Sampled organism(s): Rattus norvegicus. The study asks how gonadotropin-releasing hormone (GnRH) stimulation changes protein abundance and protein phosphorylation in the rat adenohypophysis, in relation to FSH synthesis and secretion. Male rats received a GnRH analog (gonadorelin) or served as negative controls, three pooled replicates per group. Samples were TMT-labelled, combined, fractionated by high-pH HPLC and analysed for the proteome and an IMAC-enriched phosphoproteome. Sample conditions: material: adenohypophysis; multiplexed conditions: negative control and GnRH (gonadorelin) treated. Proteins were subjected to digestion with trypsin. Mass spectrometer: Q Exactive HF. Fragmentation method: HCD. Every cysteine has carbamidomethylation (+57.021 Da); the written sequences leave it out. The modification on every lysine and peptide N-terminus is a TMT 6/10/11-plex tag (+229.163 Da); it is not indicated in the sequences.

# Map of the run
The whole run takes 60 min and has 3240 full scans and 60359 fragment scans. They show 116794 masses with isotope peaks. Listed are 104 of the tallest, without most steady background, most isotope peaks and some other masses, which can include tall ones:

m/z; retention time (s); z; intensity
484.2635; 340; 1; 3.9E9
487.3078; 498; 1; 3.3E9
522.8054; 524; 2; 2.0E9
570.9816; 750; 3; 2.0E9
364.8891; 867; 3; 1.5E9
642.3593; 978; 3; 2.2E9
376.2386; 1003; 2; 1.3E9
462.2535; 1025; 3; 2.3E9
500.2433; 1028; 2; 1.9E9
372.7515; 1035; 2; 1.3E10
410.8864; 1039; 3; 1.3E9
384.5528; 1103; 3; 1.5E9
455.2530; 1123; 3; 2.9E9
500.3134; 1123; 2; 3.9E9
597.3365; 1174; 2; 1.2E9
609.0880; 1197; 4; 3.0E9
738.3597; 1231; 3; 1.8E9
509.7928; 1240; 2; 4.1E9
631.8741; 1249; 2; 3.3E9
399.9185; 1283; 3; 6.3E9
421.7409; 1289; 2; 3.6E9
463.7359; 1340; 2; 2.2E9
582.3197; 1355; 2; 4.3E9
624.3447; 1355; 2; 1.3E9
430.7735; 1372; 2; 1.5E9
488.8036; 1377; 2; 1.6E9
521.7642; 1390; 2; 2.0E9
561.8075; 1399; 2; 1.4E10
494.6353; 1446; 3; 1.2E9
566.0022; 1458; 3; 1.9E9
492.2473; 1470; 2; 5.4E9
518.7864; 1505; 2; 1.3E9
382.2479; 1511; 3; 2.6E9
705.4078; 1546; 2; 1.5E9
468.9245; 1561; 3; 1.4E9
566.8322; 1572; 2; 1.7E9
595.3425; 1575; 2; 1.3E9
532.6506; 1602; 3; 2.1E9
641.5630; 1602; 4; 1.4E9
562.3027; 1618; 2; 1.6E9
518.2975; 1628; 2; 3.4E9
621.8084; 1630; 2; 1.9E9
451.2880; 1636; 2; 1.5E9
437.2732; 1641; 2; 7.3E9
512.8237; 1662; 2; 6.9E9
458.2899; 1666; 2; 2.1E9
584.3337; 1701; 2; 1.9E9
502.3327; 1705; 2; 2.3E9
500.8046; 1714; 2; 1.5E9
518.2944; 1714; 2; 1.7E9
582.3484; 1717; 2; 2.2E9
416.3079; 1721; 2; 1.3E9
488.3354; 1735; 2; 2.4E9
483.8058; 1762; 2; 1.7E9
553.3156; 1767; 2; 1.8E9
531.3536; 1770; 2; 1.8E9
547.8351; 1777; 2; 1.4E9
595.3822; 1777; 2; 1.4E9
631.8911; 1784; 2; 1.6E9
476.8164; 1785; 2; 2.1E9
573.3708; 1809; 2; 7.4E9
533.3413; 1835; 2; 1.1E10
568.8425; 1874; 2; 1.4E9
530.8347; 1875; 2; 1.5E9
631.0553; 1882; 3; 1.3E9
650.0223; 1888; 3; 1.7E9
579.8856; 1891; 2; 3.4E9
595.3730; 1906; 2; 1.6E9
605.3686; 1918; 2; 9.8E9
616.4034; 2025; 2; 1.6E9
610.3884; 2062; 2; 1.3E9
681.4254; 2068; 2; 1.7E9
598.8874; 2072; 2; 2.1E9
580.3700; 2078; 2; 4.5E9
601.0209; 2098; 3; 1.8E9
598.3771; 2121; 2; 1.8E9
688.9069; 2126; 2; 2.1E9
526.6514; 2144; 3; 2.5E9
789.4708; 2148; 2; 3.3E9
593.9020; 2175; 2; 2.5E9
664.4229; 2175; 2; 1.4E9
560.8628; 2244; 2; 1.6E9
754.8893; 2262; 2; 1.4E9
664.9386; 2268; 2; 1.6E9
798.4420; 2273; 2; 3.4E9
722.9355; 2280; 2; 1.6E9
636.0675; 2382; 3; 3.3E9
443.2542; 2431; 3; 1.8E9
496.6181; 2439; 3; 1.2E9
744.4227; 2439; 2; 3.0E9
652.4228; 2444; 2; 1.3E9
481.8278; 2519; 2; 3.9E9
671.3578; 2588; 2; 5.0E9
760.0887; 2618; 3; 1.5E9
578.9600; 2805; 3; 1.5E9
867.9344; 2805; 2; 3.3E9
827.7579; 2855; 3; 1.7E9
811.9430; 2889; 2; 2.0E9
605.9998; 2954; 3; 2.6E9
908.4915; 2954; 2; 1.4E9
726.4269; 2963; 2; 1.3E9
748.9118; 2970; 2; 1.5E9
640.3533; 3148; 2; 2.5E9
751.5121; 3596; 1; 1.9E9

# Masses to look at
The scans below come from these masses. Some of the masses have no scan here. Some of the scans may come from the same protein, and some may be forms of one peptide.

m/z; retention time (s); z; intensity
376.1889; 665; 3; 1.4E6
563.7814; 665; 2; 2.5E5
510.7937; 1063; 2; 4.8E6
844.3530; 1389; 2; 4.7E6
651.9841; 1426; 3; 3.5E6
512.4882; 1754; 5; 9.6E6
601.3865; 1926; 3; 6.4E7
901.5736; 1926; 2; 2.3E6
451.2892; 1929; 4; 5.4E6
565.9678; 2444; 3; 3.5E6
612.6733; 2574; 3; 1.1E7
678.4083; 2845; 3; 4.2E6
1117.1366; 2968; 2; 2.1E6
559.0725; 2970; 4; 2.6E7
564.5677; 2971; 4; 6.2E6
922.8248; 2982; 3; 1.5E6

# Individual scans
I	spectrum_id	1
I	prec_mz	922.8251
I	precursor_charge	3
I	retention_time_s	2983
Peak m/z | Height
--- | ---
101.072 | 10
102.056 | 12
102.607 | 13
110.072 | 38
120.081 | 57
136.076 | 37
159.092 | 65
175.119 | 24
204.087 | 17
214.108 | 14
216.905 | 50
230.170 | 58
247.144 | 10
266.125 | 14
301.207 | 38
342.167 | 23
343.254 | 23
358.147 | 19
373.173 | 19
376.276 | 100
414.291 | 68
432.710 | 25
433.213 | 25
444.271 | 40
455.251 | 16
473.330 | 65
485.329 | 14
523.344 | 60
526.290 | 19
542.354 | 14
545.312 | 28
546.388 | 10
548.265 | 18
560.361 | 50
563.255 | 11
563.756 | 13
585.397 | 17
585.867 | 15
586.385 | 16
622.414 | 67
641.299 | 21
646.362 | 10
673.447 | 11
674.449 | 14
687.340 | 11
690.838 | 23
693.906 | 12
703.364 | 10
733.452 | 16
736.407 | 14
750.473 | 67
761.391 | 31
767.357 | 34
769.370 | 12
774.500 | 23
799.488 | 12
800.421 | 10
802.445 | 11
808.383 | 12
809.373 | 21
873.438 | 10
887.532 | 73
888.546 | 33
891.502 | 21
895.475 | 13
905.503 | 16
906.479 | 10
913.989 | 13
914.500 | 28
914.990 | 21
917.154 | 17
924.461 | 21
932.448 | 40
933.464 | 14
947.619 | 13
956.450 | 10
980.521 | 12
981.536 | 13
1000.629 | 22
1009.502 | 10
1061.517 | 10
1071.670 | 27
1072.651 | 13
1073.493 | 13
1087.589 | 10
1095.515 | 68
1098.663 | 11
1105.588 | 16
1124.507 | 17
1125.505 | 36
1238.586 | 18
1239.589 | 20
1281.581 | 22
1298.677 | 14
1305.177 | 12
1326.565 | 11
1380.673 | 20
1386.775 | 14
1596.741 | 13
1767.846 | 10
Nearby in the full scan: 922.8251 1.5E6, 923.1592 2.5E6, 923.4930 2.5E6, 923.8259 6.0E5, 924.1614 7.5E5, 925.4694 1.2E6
Putative peptide: SIDTDGNYWVTDVALHQVFK (0.99)
From: Peptidylglycine alpha-amidating monooxygenase (Pam, P14925)
Assignments:
| m/z | ion |
|---|---|
| 101.072 | imm. Q |
| 110.072 | imm. H |
| 120.081 | imm. F |
| 136.076 | imm. Y |
| 159.092 | imm. W |
| 230.170 | intact tag |
| 247.144 | int(VF) |
| 266.125 | int(HQ) |
| 376.276 | y1 |
| 444.271 | y5 2+ |
| 523.344 | y2 |
| 545.312 | b3 |
| 585.867 | y8 2+ |
| 622.414 | y3 |
| 646.362 | b4 |
| 693.906 | y10 2+ |
| 733.452 | y4-NH3 |
| 750.473 | y4 |
| 761.391 | b5 |
| 887.532 | y5 |
| 917.154 | parent-NH3 3+ |
| 932.448 | b7 |
| 1000.629 | y6 |
| 1071.670 | y7 |
| 1095.515 | b8 |
| 1281.581 | b9 |
| 1380.673 | b10 |
| 1386.775 | y10 |
| 1596.741 | b12 |

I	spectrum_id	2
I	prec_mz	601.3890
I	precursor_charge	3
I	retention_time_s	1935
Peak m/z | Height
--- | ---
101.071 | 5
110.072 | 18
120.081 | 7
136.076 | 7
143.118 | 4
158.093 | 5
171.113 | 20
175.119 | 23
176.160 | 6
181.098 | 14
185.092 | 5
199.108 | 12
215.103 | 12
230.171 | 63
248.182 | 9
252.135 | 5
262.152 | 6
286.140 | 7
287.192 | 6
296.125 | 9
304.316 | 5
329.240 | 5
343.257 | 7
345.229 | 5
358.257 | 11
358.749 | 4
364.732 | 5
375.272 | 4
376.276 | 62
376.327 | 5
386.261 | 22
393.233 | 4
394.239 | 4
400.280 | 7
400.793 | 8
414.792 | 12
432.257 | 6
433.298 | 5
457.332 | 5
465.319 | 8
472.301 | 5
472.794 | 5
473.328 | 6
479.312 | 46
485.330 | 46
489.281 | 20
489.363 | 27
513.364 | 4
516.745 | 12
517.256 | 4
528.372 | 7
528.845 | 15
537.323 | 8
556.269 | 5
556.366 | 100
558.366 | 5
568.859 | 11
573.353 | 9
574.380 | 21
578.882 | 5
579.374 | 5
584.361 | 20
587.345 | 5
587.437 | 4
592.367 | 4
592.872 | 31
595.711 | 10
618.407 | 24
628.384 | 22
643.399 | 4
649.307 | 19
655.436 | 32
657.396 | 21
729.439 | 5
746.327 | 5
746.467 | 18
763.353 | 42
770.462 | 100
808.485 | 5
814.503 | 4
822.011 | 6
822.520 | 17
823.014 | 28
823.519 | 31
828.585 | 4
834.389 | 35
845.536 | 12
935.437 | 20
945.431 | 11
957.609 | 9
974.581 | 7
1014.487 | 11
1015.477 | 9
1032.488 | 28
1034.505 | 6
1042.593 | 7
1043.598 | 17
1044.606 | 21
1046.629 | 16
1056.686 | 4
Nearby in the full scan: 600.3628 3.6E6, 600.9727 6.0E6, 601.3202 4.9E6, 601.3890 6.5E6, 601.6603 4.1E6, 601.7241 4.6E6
Putative peptide: KAGIEVQEIK (0.90)
From: Peptidylglycine alpha-amidating monooxygenase (Pam, P14925)
Assignments:
| m/z | ion |
|---|---|
| 101.071 | imm. Q |
| 230.171 | intact tag |
| 364.732 | y4-H2O 2+ |
| 376.276 | y1 |
| 414.792 | b4 2+ |
| 479.312 | b5 2+ |
| 489.363 | y2 |
| 528.845 | b6 2+ |
| 584.361 | b7-NH3 2+ |
| 587.437 | b1 |
| 592.872 | b7 2+ |
| 595.711 | parent-NH3 3+ |
| 618.407 | y3 |
| 657.396 | b8 2+ |
| 729.439 | y4-NH3 |
| 746.467 | y4 |
| 828.585 | b4 |
| 845.536 | y5 |
| 957.609 | b5 |
| 974.581 | y6 |
| 1056.686 | b6 |

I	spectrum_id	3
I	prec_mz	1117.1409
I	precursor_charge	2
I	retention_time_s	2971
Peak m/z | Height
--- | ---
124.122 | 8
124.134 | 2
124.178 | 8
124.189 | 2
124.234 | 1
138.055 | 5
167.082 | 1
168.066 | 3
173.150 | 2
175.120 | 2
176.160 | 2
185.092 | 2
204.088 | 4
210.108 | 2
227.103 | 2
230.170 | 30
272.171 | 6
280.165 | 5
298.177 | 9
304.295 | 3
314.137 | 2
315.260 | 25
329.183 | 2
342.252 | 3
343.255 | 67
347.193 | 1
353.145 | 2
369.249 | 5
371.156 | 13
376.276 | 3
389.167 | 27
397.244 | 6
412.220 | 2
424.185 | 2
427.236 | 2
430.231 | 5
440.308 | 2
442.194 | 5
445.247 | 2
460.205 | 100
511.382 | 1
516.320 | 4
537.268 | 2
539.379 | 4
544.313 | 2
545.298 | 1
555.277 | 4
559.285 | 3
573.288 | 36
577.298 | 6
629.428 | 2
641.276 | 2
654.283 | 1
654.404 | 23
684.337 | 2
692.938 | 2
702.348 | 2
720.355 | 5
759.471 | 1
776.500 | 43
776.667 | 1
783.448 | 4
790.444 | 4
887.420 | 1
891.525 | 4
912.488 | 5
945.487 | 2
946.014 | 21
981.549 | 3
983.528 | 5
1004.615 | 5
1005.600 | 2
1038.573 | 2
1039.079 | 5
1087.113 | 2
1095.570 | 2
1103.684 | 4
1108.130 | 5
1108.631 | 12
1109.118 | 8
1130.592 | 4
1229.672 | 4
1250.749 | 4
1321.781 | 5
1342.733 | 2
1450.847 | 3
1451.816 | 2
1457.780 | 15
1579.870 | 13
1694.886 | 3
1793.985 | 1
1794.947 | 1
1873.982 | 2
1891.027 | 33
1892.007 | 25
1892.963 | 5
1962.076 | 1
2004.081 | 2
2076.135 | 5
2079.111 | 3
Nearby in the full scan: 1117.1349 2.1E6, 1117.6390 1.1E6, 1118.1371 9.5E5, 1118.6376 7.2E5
Putative peptide: LPVDEEAFVIDFKPR (0.99)
From: Peptidylglycine alpha-amidating monooxygenase (Pam, P14925)
Assignments:
| m/z | ion |
|---|---|
| 175.120 | y1 |
| 230.170 | intact tag |
| 272.171 | y2 |
| 315.260 | a1 |
| 343.255 | b1 |
| 440.308 | b2 |
| 511.382 | a3 |
| 539.379 | b3 |
| 629.428 | y3 |
| 641.276 | int(PVDEEA) |
| 654.404 | b4 |
| 759.471 | y4-NH3 |
| 776.500 | y4 |
| 783.448 | b5 |
| 790.444 | y11 2+ |
| 891.525 | y5 |
| 912.488 | b6 |
| 946.014 | y14 2+ |
| 981.549 | b13 2+ |
| 983.528 | b7 |
| 1004.615 | y6 |
| 1103.684 | y7 |
| 1108.130 | parent-H2O 2+ |
| 1108.631 | parent-NH3 2+ |
| 1130.592 | b8 |
| 1229.672 | b9 |
| 1250.749 | y8 |
| 1321.781 | y9 |
| 1342.733 | b10 |
| 1450.847 | y10 |
| 1457.780 | b11 |
| 1579.870 | y11 |
| 1694.886 | y12 |
| 1793.985 | y13 |
| 1873.982 | y14-NH3 |
| 1891.027 | y14 |
| 1962.076 | b13 |

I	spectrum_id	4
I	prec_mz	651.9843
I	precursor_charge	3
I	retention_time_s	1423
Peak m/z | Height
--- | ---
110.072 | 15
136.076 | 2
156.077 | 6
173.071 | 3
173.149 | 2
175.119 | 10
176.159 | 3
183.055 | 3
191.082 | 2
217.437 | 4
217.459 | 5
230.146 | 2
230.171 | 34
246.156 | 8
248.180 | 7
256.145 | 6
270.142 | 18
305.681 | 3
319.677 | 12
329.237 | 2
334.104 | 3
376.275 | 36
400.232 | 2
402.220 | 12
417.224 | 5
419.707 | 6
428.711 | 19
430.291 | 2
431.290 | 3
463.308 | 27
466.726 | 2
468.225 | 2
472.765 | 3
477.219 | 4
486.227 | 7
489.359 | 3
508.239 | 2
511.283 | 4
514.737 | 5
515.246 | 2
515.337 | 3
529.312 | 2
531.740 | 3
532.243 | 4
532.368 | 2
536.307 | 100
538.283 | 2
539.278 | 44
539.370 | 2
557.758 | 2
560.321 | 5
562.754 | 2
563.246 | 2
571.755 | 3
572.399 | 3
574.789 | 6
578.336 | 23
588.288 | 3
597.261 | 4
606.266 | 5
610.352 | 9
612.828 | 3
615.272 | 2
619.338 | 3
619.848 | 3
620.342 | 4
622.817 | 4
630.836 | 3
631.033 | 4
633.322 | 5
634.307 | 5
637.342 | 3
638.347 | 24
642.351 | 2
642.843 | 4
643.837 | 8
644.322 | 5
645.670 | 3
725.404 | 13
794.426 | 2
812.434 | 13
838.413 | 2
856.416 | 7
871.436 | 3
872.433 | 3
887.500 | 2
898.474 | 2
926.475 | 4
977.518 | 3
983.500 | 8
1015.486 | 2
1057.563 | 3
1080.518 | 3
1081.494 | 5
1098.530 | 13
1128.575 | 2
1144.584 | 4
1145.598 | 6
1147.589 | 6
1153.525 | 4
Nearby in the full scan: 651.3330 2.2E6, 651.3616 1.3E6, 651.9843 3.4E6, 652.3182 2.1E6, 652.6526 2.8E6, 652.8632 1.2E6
Putative peptide: GDHVW(+31.99)DGNSFDSK (0.90)
From: Peptidylglycine alpha-amidating monooxygenase (Pam, P14925)
Assignments:
| m/z | ion |
|---|---|
| 110.072 | imm. H |
| 230.171 | intact tag |
| 270.142 | b3 2+ |
| 319.677 | b4 2+ |
| 334.104 | int(W(+31.99)D) |
| 376.275 | y1 |
| 402.220 | b2 |
| 419.707 | b5-H2O 2+ |
| 428.711 | b5 2+ |
| 463.308 | y2 |
| 477.219 | b6-H2O 2+ |
| 486.227 | b6 2+ |
| 511.283 | a3 |
| 514.737 | b7 2+ |
| 539.278 | b3 |
| 560.321 | y3-H2O |
| 562.754 | b8-H2O 2+ |
| 563.246 | b8-NH3 2+ |
| 571.755 | b8 2+ |
| 578.336 | y3 |
| 606.266 | b9-H2O 2+ |
| 610.352 | a4 |
| 615.272 | b9 2+ |
| 620.342 | b4-H2O |
| 638.347 | b4 |
| 725.404 | y4 |
| 794.426 | y5-H2O |
| 812.434 | y5 |
| 838.413 | b5-H2O |
| 856.416 | b5 |
| 926.475 | y6 |
| 983.500 | y7 |
| 1080.518 | y8-H2O |
| 1081.494 | y8-NH3 |
| 1098.530 | y8 |

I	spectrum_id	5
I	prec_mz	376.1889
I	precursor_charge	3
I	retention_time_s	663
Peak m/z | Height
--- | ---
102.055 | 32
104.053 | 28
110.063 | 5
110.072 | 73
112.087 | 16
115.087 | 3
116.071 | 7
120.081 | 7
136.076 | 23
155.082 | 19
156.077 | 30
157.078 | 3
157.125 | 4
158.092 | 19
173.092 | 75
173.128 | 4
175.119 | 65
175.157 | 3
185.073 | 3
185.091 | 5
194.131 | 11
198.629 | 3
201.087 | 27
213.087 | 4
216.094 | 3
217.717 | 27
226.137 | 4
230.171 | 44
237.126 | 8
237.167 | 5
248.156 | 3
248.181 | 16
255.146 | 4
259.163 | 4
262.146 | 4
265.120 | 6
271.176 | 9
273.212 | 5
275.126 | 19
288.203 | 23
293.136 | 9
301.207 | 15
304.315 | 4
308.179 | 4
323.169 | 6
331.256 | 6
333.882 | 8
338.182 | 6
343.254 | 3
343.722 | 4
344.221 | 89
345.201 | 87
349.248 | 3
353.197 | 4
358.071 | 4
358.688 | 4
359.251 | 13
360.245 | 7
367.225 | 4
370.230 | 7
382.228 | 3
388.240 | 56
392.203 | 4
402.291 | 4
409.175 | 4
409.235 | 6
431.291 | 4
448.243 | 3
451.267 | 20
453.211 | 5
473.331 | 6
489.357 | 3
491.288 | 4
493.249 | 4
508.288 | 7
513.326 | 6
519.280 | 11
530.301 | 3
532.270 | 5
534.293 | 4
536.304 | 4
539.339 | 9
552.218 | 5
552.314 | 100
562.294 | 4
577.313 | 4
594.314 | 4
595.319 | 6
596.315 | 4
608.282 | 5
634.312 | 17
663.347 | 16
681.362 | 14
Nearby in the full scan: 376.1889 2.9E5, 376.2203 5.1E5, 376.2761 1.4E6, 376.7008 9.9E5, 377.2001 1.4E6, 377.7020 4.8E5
Putative peptide: ASMDTVHH (0.99)
From: Peptidylglycine alpha-amidating monooxygenase (Pam, P14925)
Assignments:
| m/z | ion |
|---|---|
| 104.053 | imm. M |
| 110.072 | imm. H |
| 156.077 | y1 |
| 230.171 | intact tag |
| 273.212 | a1 |
| 275.126 | y2-H2O |
| 293.136 | y2 |
| 301.207 | b1 |
| 338.182 | int(TVH) |
| 360.245 | a2 |
| 370.230 | b2-H2O |
| 388.240 | b2 |
| 392.203 | y3 |
| 453.211 | int(DTVH) |
| 491.288 | a3 |
| 493.249 | y4 |
| 519.280 | b3 |
| 608.282 | y5 |
| 634.312 | b4 |

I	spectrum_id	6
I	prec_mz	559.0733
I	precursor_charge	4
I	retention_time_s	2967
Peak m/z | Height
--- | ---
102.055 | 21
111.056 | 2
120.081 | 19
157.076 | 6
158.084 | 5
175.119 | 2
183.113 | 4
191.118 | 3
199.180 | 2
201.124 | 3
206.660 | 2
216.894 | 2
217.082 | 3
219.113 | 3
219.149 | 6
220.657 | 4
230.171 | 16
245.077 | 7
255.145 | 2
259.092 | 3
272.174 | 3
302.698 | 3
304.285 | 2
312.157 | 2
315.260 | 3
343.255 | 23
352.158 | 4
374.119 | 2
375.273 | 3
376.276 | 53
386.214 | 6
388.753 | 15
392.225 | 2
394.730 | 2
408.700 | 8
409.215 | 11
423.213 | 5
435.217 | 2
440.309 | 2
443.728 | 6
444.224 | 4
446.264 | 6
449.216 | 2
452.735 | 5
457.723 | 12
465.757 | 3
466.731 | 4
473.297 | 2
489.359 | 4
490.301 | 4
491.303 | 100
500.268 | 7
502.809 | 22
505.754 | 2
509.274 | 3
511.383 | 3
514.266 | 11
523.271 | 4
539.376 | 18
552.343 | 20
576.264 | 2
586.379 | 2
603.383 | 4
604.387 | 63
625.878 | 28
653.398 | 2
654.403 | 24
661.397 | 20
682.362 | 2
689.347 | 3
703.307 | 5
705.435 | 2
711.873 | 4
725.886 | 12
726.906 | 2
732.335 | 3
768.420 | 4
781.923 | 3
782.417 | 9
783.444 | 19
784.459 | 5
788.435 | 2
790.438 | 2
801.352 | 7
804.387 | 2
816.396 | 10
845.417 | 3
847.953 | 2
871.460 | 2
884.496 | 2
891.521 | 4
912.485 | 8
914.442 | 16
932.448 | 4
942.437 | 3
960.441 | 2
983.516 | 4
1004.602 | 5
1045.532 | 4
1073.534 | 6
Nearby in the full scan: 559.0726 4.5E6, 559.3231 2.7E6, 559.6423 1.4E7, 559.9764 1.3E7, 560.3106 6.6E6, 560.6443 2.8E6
The same neutral mass as scan 3, at another charge and at about the same time. Shared peaks include that scan's b5, b6, b7, y1, y2, y5, y6 and y11 2+.
Putative peptide: LPVDEEAFVIDFKPR (0.99)
From: Peptidylglycine alpha-amidating monooxygenase (Pam, P14925)
Assignments:
| m/z | ion |
|---|---|
| 102.055 | imm. E |
| 120.081 | imm. F |
| 175.119 | y1 |
| 230.171 | intact tag |
| 255.145 | y2-NH3 |
| 272.174 | y2 |
| 312.157 | int(PVD) |
| 315.260 | a1 |
| 343.255 | b1 |
| 374.119 | int(DEE) |
| 388.753 | y4 2+ |
| 440.309 | b2 |
| 446.264 | y5 2+ |
| 502.809 | y6 2+ |
| 511.383 | a3 |
| 539.376 | b3 |
| 552.343 | y7 2+ |
| 625.878 | y8 2+ |
| 654.403 | b4 |
| 661.397 | y9 2+ |
| 781.923 | y11-NH3 2+ |
| 783.444 | b5 |
| 790.438 | y11 2+ |
| 847.953 | y12 2+ |
| 884.496 | a6 |
| 891.521 | y5 |
| 912.485 | b6 |
| 983.516 | b7 |
| 1004.602 | y6 |

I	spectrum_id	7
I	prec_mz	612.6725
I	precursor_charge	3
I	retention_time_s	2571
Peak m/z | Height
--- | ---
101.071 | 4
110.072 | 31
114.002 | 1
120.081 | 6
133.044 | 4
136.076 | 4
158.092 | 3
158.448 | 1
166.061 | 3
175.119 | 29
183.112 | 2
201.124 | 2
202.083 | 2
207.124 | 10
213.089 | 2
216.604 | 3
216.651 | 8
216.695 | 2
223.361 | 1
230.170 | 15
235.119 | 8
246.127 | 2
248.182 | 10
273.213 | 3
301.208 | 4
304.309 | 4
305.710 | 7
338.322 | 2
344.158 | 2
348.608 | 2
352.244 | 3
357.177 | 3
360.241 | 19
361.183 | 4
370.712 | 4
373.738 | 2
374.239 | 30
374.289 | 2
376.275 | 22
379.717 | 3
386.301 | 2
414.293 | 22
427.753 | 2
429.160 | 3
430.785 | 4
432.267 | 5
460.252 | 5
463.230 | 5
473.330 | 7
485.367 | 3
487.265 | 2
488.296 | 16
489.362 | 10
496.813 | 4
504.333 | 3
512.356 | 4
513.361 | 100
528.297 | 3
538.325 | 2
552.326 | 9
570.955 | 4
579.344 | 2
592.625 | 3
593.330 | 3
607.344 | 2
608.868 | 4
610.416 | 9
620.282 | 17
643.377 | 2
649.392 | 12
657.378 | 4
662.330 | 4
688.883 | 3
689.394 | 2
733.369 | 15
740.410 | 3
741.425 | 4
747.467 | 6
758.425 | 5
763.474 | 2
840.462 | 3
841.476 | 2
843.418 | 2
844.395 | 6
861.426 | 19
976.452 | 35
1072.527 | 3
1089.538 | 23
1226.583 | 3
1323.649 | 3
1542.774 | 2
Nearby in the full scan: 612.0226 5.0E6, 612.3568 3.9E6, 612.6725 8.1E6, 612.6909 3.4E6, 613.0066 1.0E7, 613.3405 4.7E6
Putative peptide: ALVPHLDQLCVADR (0.99)
From: Peptidylglycine alpha-amidating monooxygenase (Pam, P14925)
Assignments:
| m/z | ion |
|---|---|
| 101.071 | imm. Q |
| 110.072 | imm. H |
| 133.044 | imm. C(cam) |
| 158.092 | y1-NH3 |
| 175.119 | y1 |
| 207.124 | int(PH-CO) |
| 230.170 | intact tag |
| 235.119 | int(PH) |
| 273.213 | a1 |
| 301.208 | b1 |
| 344.158 | y3-NH3 |
| 357.177 | int(LDQ) |
| 361.183 | y3 |
| 374.239 | b5 2+ |
| 386.301 | a2 |
| 414.293 | b2 |
| 430.785 | b6 2+ |
| 460.252 | y4 |
| 463.230 | int(PHLD) |
| 485.367 | a3 |
| 488.296 | b7 2+ |
| 513.361 | b3 |
| 552.326 | b8 2+ |
| 608.868 | b9 2+ |
| 610.416 | b4 |
| 620.282 | y5 |
| 662.330 | y11 2+ |
| 688.883 | b10 2+ |
| 733.369 | y6 |
| 747.467 | b5 |
| 843.418 | y7-H2O |
| 844.395 | y7-NH3 |
| 861.426 | y7 |
| 976.452 | y8 |
| 1089.538 | y9 |
| 1323.649 | y11 |

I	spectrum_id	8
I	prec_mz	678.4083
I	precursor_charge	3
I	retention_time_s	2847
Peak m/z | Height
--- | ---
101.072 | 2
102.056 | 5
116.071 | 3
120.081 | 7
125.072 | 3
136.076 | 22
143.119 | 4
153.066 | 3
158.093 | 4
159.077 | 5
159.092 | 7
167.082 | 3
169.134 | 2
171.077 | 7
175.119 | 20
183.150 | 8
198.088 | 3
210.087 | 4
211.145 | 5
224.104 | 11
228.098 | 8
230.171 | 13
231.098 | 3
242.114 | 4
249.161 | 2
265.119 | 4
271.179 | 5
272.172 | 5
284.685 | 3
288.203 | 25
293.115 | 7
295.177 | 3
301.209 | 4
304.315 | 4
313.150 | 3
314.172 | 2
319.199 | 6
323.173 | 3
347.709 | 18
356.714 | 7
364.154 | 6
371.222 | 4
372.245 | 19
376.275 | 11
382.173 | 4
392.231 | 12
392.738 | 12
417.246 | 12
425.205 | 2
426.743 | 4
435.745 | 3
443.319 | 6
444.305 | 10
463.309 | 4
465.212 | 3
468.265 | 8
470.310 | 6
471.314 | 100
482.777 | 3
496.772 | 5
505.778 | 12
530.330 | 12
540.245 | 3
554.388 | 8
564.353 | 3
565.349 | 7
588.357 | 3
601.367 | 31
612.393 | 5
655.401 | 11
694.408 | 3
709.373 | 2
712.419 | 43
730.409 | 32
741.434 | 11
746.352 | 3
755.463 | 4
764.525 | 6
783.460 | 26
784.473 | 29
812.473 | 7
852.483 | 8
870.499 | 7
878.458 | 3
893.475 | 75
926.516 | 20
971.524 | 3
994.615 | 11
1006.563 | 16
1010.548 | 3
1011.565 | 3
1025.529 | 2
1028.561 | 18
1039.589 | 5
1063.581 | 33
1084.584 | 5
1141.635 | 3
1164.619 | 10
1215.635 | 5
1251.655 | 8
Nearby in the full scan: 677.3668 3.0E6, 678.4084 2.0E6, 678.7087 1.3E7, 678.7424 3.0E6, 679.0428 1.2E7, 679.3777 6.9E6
Putative peptide: TIPAEANIPIPVKPD (0.90)
From: Peptidylglycine alpha-amidating monooxygenase (Pam, P14925)
Assignments:
| m/z | ion |
|---|---|
| 102.056 | imm. E |
| 230.171 | intact tag |
| 231.098 | y2 |
| 444.305 | b2 |
| 588.357 | y3 |
| 612.393 | b4 |
| 741.434 | b5 |
| 784.473 | y5 |
| 812.473 | b6 |
| 926.516 | b7 |
| 994.615 | y7 |

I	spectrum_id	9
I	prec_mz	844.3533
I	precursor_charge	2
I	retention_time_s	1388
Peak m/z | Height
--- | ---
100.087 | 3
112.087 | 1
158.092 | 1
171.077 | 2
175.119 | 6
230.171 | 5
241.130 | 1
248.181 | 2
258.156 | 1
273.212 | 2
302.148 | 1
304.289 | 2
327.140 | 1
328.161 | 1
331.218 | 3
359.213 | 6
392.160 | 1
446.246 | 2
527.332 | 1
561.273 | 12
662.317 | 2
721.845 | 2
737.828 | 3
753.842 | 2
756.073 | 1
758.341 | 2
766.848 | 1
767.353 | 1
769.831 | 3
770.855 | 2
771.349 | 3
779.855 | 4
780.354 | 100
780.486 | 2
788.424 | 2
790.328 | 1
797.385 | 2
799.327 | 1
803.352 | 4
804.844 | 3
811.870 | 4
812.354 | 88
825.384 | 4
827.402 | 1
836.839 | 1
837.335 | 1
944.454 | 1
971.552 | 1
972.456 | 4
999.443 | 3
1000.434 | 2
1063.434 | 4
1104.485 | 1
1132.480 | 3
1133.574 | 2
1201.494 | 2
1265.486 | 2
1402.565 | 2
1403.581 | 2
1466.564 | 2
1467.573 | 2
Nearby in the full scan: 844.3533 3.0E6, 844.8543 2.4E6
Putative peptide: ESDTYFCM(+15.99)SM(+15.99)R (0.90)
From: Peptidylglycine alpha-amidating monooxygenase (Pam, P14925)
Assignments:
| m/z | ion |
|---|---|
| 112.087 | imm. R-NH3 |
| 158.092 | y1-NH3 |
| 175.119 | y1 |
| 230.171 | intact tag |
| 258.156 | y2-CH4SO |
| 331.218 | a1 |
| 359.213 | b1 |
| 392.160 | y3-NH3 |
| 446.246 | b2 |
| 561.273 | b3 |
| 662.317 | b4 |
| 797.385 | a5 |
| 799.327 | y6-CH4SO |
| 812.354 | parent-CH4SO 2+ |
| 825.384 | b5 |
| 944.454 | a6 |
| 972.456 | b6 |
| 1063.434 | y8-CH4SO |
| 1104.485 | a7 |
| 1132.480 | b7 |
| 1265.486 | y10-CH4SO |

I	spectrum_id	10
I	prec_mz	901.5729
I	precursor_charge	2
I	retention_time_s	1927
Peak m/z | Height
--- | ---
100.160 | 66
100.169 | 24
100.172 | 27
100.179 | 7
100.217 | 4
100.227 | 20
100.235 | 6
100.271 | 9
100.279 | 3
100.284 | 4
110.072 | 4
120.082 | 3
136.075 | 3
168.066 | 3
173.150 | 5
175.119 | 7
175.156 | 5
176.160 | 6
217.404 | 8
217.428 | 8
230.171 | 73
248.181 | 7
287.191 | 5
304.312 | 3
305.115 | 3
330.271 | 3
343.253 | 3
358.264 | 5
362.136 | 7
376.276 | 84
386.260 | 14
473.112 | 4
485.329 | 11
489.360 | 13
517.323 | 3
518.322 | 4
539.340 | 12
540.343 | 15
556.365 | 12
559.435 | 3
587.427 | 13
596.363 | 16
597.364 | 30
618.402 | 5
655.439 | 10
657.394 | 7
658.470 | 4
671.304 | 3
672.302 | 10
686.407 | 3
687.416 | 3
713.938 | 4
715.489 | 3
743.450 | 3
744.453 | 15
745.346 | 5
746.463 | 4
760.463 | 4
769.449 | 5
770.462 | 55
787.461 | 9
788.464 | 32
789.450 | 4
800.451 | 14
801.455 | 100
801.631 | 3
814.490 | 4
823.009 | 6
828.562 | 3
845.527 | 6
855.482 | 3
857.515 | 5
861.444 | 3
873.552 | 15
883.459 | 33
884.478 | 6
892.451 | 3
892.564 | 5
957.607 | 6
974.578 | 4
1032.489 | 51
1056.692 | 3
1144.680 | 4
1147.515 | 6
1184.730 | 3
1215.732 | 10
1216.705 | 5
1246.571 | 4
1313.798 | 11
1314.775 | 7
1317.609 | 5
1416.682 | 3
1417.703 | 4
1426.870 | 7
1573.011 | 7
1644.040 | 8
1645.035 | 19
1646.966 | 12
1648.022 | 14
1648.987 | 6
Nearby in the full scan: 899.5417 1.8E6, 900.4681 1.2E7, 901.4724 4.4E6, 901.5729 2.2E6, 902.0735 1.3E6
The same neutral mass as scan 2, in a different charge state and at about the same time. The peaks in common include that scan's b6, b8 2+, y1, y2, y3, y4, y5 and y6.
Putative peptide: KAGIEVQEIK (0.99)
From: Peptidylglycine alpha-amidating monooxygenase (Pam, P14925)
Assignments:
| m/z | ion |
|---|---|
| 230.171 | intact tag |
| 358.264 | y1-H2O |
| 376.276 | y1 |
| 489.360 | y2 |
| 559.435 | a1 |
| 587.427 | b1 |
| 618.402 | y3 |
| 657.394 | b8 2+ |
| 658.470 | b2 |
| 713.938 | b9 2+ |
| 715.489 | b3 |
| 746.463 | y4 |
| 828.562 | b4 |
| 845.527 | y5 |
| 892.564 | parent-H2O 2+ |
| 957.607 | b5 |
| 974.578 | y6 |
| 1056.692 | b6 |
| 1144.680 | y8 |
| 1184.730 | b7 |
| 1215.732 | y9 |
| 1313.798 | b8 |
| 1426.870 | b9 |
Probably co-isolated: GVVAVDPTANCGSGLR, 2+, precursor 901.48. Ions: y1 175.119, b2 386.260, b3 485.329, b4 556.365, b5 655.439, b6 770.462, y10 1032.489, y11 1147.515

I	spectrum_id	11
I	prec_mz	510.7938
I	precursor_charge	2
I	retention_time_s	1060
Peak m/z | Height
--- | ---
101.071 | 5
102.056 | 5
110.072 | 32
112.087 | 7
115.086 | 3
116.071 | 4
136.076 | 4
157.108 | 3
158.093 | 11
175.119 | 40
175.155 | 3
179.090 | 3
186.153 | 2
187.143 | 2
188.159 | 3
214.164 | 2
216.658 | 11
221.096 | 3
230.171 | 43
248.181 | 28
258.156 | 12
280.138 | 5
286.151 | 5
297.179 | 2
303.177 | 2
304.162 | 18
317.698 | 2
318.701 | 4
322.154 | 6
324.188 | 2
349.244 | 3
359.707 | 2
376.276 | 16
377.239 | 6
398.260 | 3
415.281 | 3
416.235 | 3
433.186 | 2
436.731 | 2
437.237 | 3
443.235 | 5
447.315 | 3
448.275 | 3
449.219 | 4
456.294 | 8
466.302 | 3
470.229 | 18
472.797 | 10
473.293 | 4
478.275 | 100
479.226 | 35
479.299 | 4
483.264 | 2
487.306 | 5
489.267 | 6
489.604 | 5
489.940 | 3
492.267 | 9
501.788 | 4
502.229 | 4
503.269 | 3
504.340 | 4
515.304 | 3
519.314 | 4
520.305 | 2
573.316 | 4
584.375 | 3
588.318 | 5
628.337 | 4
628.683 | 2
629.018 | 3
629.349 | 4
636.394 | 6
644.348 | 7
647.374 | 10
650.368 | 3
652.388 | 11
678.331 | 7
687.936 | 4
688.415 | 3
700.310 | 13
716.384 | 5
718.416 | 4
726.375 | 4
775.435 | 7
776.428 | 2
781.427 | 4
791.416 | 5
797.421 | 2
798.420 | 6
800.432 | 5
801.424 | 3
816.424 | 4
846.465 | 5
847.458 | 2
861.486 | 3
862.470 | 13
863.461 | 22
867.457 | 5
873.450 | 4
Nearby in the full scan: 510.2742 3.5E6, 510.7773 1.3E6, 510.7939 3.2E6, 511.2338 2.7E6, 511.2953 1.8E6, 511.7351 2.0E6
Putative peptide: FAAQAGAR (0.99)
From: Histone-arginine methyltransferase CARM1 (Carm1, Q4AE70)
Assignments:
| m/z | ion |
|---|---|
| 101.071 | imm. Q |
| 112.087 | imm. R-NH3 |
| 157.108 | y1-H2O |
| 158.093 | y1-NH3 |
| 175.119 | y1 |
| 230.171 | intact tag |
| 286.151 | y3-NH3 |
| 303.177 | y3 |
| 349.244 | a1 |
| 377.239 | b1 |
| 448.275 | b2 |
| 501.788 | parent-H2O 2+ |
| 519.314 | b3 |
| 573.316 | y6 |
| 644.348 | y7 |
| 647.374 | b4 |
| 718.416 | b5 |
| 775.435 | b6 |
| 846.465 | b7 |

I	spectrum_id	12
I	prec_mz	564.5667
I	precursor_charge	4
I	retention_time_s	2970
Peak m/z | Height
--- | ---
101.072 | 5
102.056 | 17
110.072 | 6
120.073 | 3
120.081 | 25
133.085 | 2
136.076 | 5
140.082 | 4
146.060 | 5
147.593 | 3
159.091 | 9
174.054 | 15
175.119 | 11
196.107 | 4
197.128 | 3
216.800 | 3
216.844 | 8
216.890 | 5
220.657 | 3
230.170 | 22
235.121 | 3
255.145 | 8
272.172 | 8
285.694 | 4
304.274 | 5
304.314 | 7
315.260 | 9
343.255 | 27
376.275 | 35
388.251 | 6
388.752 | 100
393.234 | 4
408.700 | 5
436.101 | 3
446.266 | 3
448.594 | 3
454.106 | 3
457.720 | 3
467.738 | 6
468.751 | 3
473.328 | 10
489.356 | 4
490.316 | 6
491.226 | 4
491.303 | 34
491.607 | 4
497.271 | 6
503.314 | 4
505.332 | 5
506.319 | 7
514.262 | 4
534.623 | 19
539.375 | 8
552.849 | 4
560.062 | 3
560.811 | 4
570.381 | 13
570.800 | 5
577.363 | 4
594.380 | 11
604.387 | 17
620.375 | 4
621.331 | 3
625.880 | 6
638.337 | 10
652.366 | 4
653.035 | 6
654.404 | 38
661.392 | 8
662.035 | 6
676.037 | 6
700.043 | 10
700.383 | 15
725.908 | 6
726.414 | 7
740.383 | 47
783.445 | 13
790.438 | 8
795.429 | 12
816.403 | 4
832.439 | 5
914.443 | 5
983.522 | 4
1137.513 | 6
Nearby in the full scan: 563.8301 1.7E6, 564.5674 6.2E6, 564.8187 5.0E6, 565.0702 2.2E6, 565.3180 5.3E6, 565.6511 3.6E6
Relative to scan 3, this peptide measures about 21.97 Da heavier. Shared peaks include that scan's b1, b3, b4, b5, y1 and y2.
Putative peptide: LPVDEEAFVIDFKPR with a sodium ion in place of a proton (+21.982 Da) (unlocalised) (0.90)
From: Peptidylglycine alpha-amidating monooxygenase (Pam, P14925)
Assignments:
| m/z | ion |
|---|---|
| 102.056 | imm. E |
| 120.081 | imm. F |
| 175.119 | y1 |
| 230.170 | intact tag |
| 255.145 | y2-NH3 |
| 272.172 | y2 |
| 315.260 | a1 |
| 343.255 | b1 |
| 388.752 | y4 2+ |
| 446.266 | y5 2+ |
| 491.607 | y10 3+ |
| 534.623 | y11 3+ |
| 539.375 | b3 |
| 560.062 | parent-H2O 4+ |
| 625.880 | y8 2+ |
| 638.337 | y14 3+ |
| 654.404 | b4 |
| 661.392 | y9 2+ |
| 783.445 | b5 |

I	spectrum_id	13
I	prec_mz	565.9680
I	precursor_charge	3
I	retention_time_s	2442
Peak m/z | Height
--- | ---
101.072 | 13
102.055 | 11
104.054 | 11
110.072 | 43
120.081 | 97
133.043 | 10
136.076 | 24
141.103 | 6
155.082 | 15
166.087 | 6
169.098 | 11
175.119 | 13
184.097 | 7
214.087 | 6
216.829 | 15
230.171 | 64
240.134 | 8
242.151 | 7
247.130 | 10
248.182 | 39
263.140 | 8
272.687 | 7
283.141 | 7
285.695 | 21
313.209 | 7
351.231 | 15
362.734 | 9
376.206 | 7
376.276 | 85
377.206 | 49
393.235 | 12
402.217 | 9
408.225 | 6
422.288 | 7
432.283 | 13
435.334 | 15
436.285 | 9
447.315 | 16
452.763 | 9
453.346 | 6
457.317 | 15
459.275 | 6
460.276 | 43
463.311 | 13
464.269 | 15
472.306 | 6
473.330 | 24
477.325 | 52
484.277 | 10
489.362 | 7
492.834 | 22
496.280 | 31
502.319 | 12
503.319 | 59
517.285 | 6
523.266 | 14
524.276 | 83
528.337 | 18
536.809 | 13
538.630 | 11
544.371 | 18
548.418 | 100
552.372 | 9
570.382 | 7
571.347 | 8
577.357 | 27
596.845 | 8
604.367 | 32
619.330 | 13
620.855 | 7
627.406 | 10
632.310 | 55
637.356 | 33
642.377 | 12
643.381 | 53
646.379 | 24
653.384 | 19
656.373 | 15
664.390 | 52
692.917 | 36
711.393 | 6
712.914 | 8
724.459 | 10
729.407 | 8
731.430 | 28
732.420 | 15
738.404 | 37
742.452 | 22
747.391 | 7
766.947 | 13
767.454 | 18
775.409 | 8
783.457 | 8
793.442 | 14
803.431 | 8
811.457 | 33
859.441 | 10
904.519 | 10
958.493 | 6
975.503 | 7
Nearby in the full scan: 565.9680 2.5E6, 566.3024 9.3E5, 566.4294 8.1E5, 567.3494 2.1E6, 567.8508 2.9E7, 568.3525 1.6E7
Putative peptide: YALSFM(+15.99)TCTK (0.99)
From: Peptidylglycine alpha-amidating monooxygenase (Pam, P14925)
Assignments:
| m/z | ion |
|---|---|
| 104.054 | imm. M |
| 120.081 | imm. F |
| 133.043 | imm. C(cam) |
| 136.076 | imm. Y |
| 230.171 | intact tag |
| 376.276 | y1 |
| 393.235 | b1 |
| 464.269 | b2 |
| 477.325 | y2 |
| 577.357 | b3 |
| 637.356 | y3 |
| 646.379 | b4-H2O |
| 664.390 | b4 |
| 738.404 | y4 |
| 783.457 | a5 |
| 793.442 | b5-H2O |
| 811.457 | b5 |
| 958.493 | b6 |

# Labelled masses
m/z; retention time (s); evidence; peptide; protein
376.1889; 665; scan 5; ASMDTVHH; Pam
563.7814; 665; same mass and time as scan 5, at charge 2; ASMDTVHH; Pam
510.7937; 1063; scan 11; FAAQAGAR; Carm1
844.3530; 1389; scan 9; ESDTYFCM(+15.99)SM(+15.99)R; Pam
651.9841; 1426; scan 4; GDHVW(+31.99)DGNSFDSK; Pam
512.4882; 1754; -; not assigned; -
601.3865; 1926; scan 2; KAGIEVQEIK; Pam
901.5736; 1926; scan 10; KAGIEVQEIK; Pam
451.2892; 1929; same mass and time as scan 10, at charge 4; KAGIEVQEIK; Pam
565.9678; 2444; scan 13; YALSFM(+15.99)TCTK; Pam
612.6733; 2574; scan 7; ALVPHLDQLCVADR; Pam
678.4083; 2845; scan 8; TIPAEANIPIPVKPD; Pam
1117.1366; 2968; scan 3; LPVDEEAFVIDFKPR; Pam
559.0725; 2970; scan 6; LPVDEEAFVIDFKPR; Pam
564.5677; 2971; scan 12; LPVDEEAFVIDFKPR, carrying a sodium ion in place of a proton (+21.982 Da) at an undetermined site; Pam
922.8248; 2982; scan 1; SIDTDGNYWVTDVALHQVFK; Pam

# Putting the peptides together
- Scans 1, 2, 3, 4, 5, 6, 7, 8, 9, 10, 12 and 13: 9 peptides of Peptidylglycine alpha-amidating monooxygenase (Pam, P14925). These scans cover residues 75-108, 327-336, 345-359, 534-546, 588-607, 693-706 and 822-831 of its 976 residues.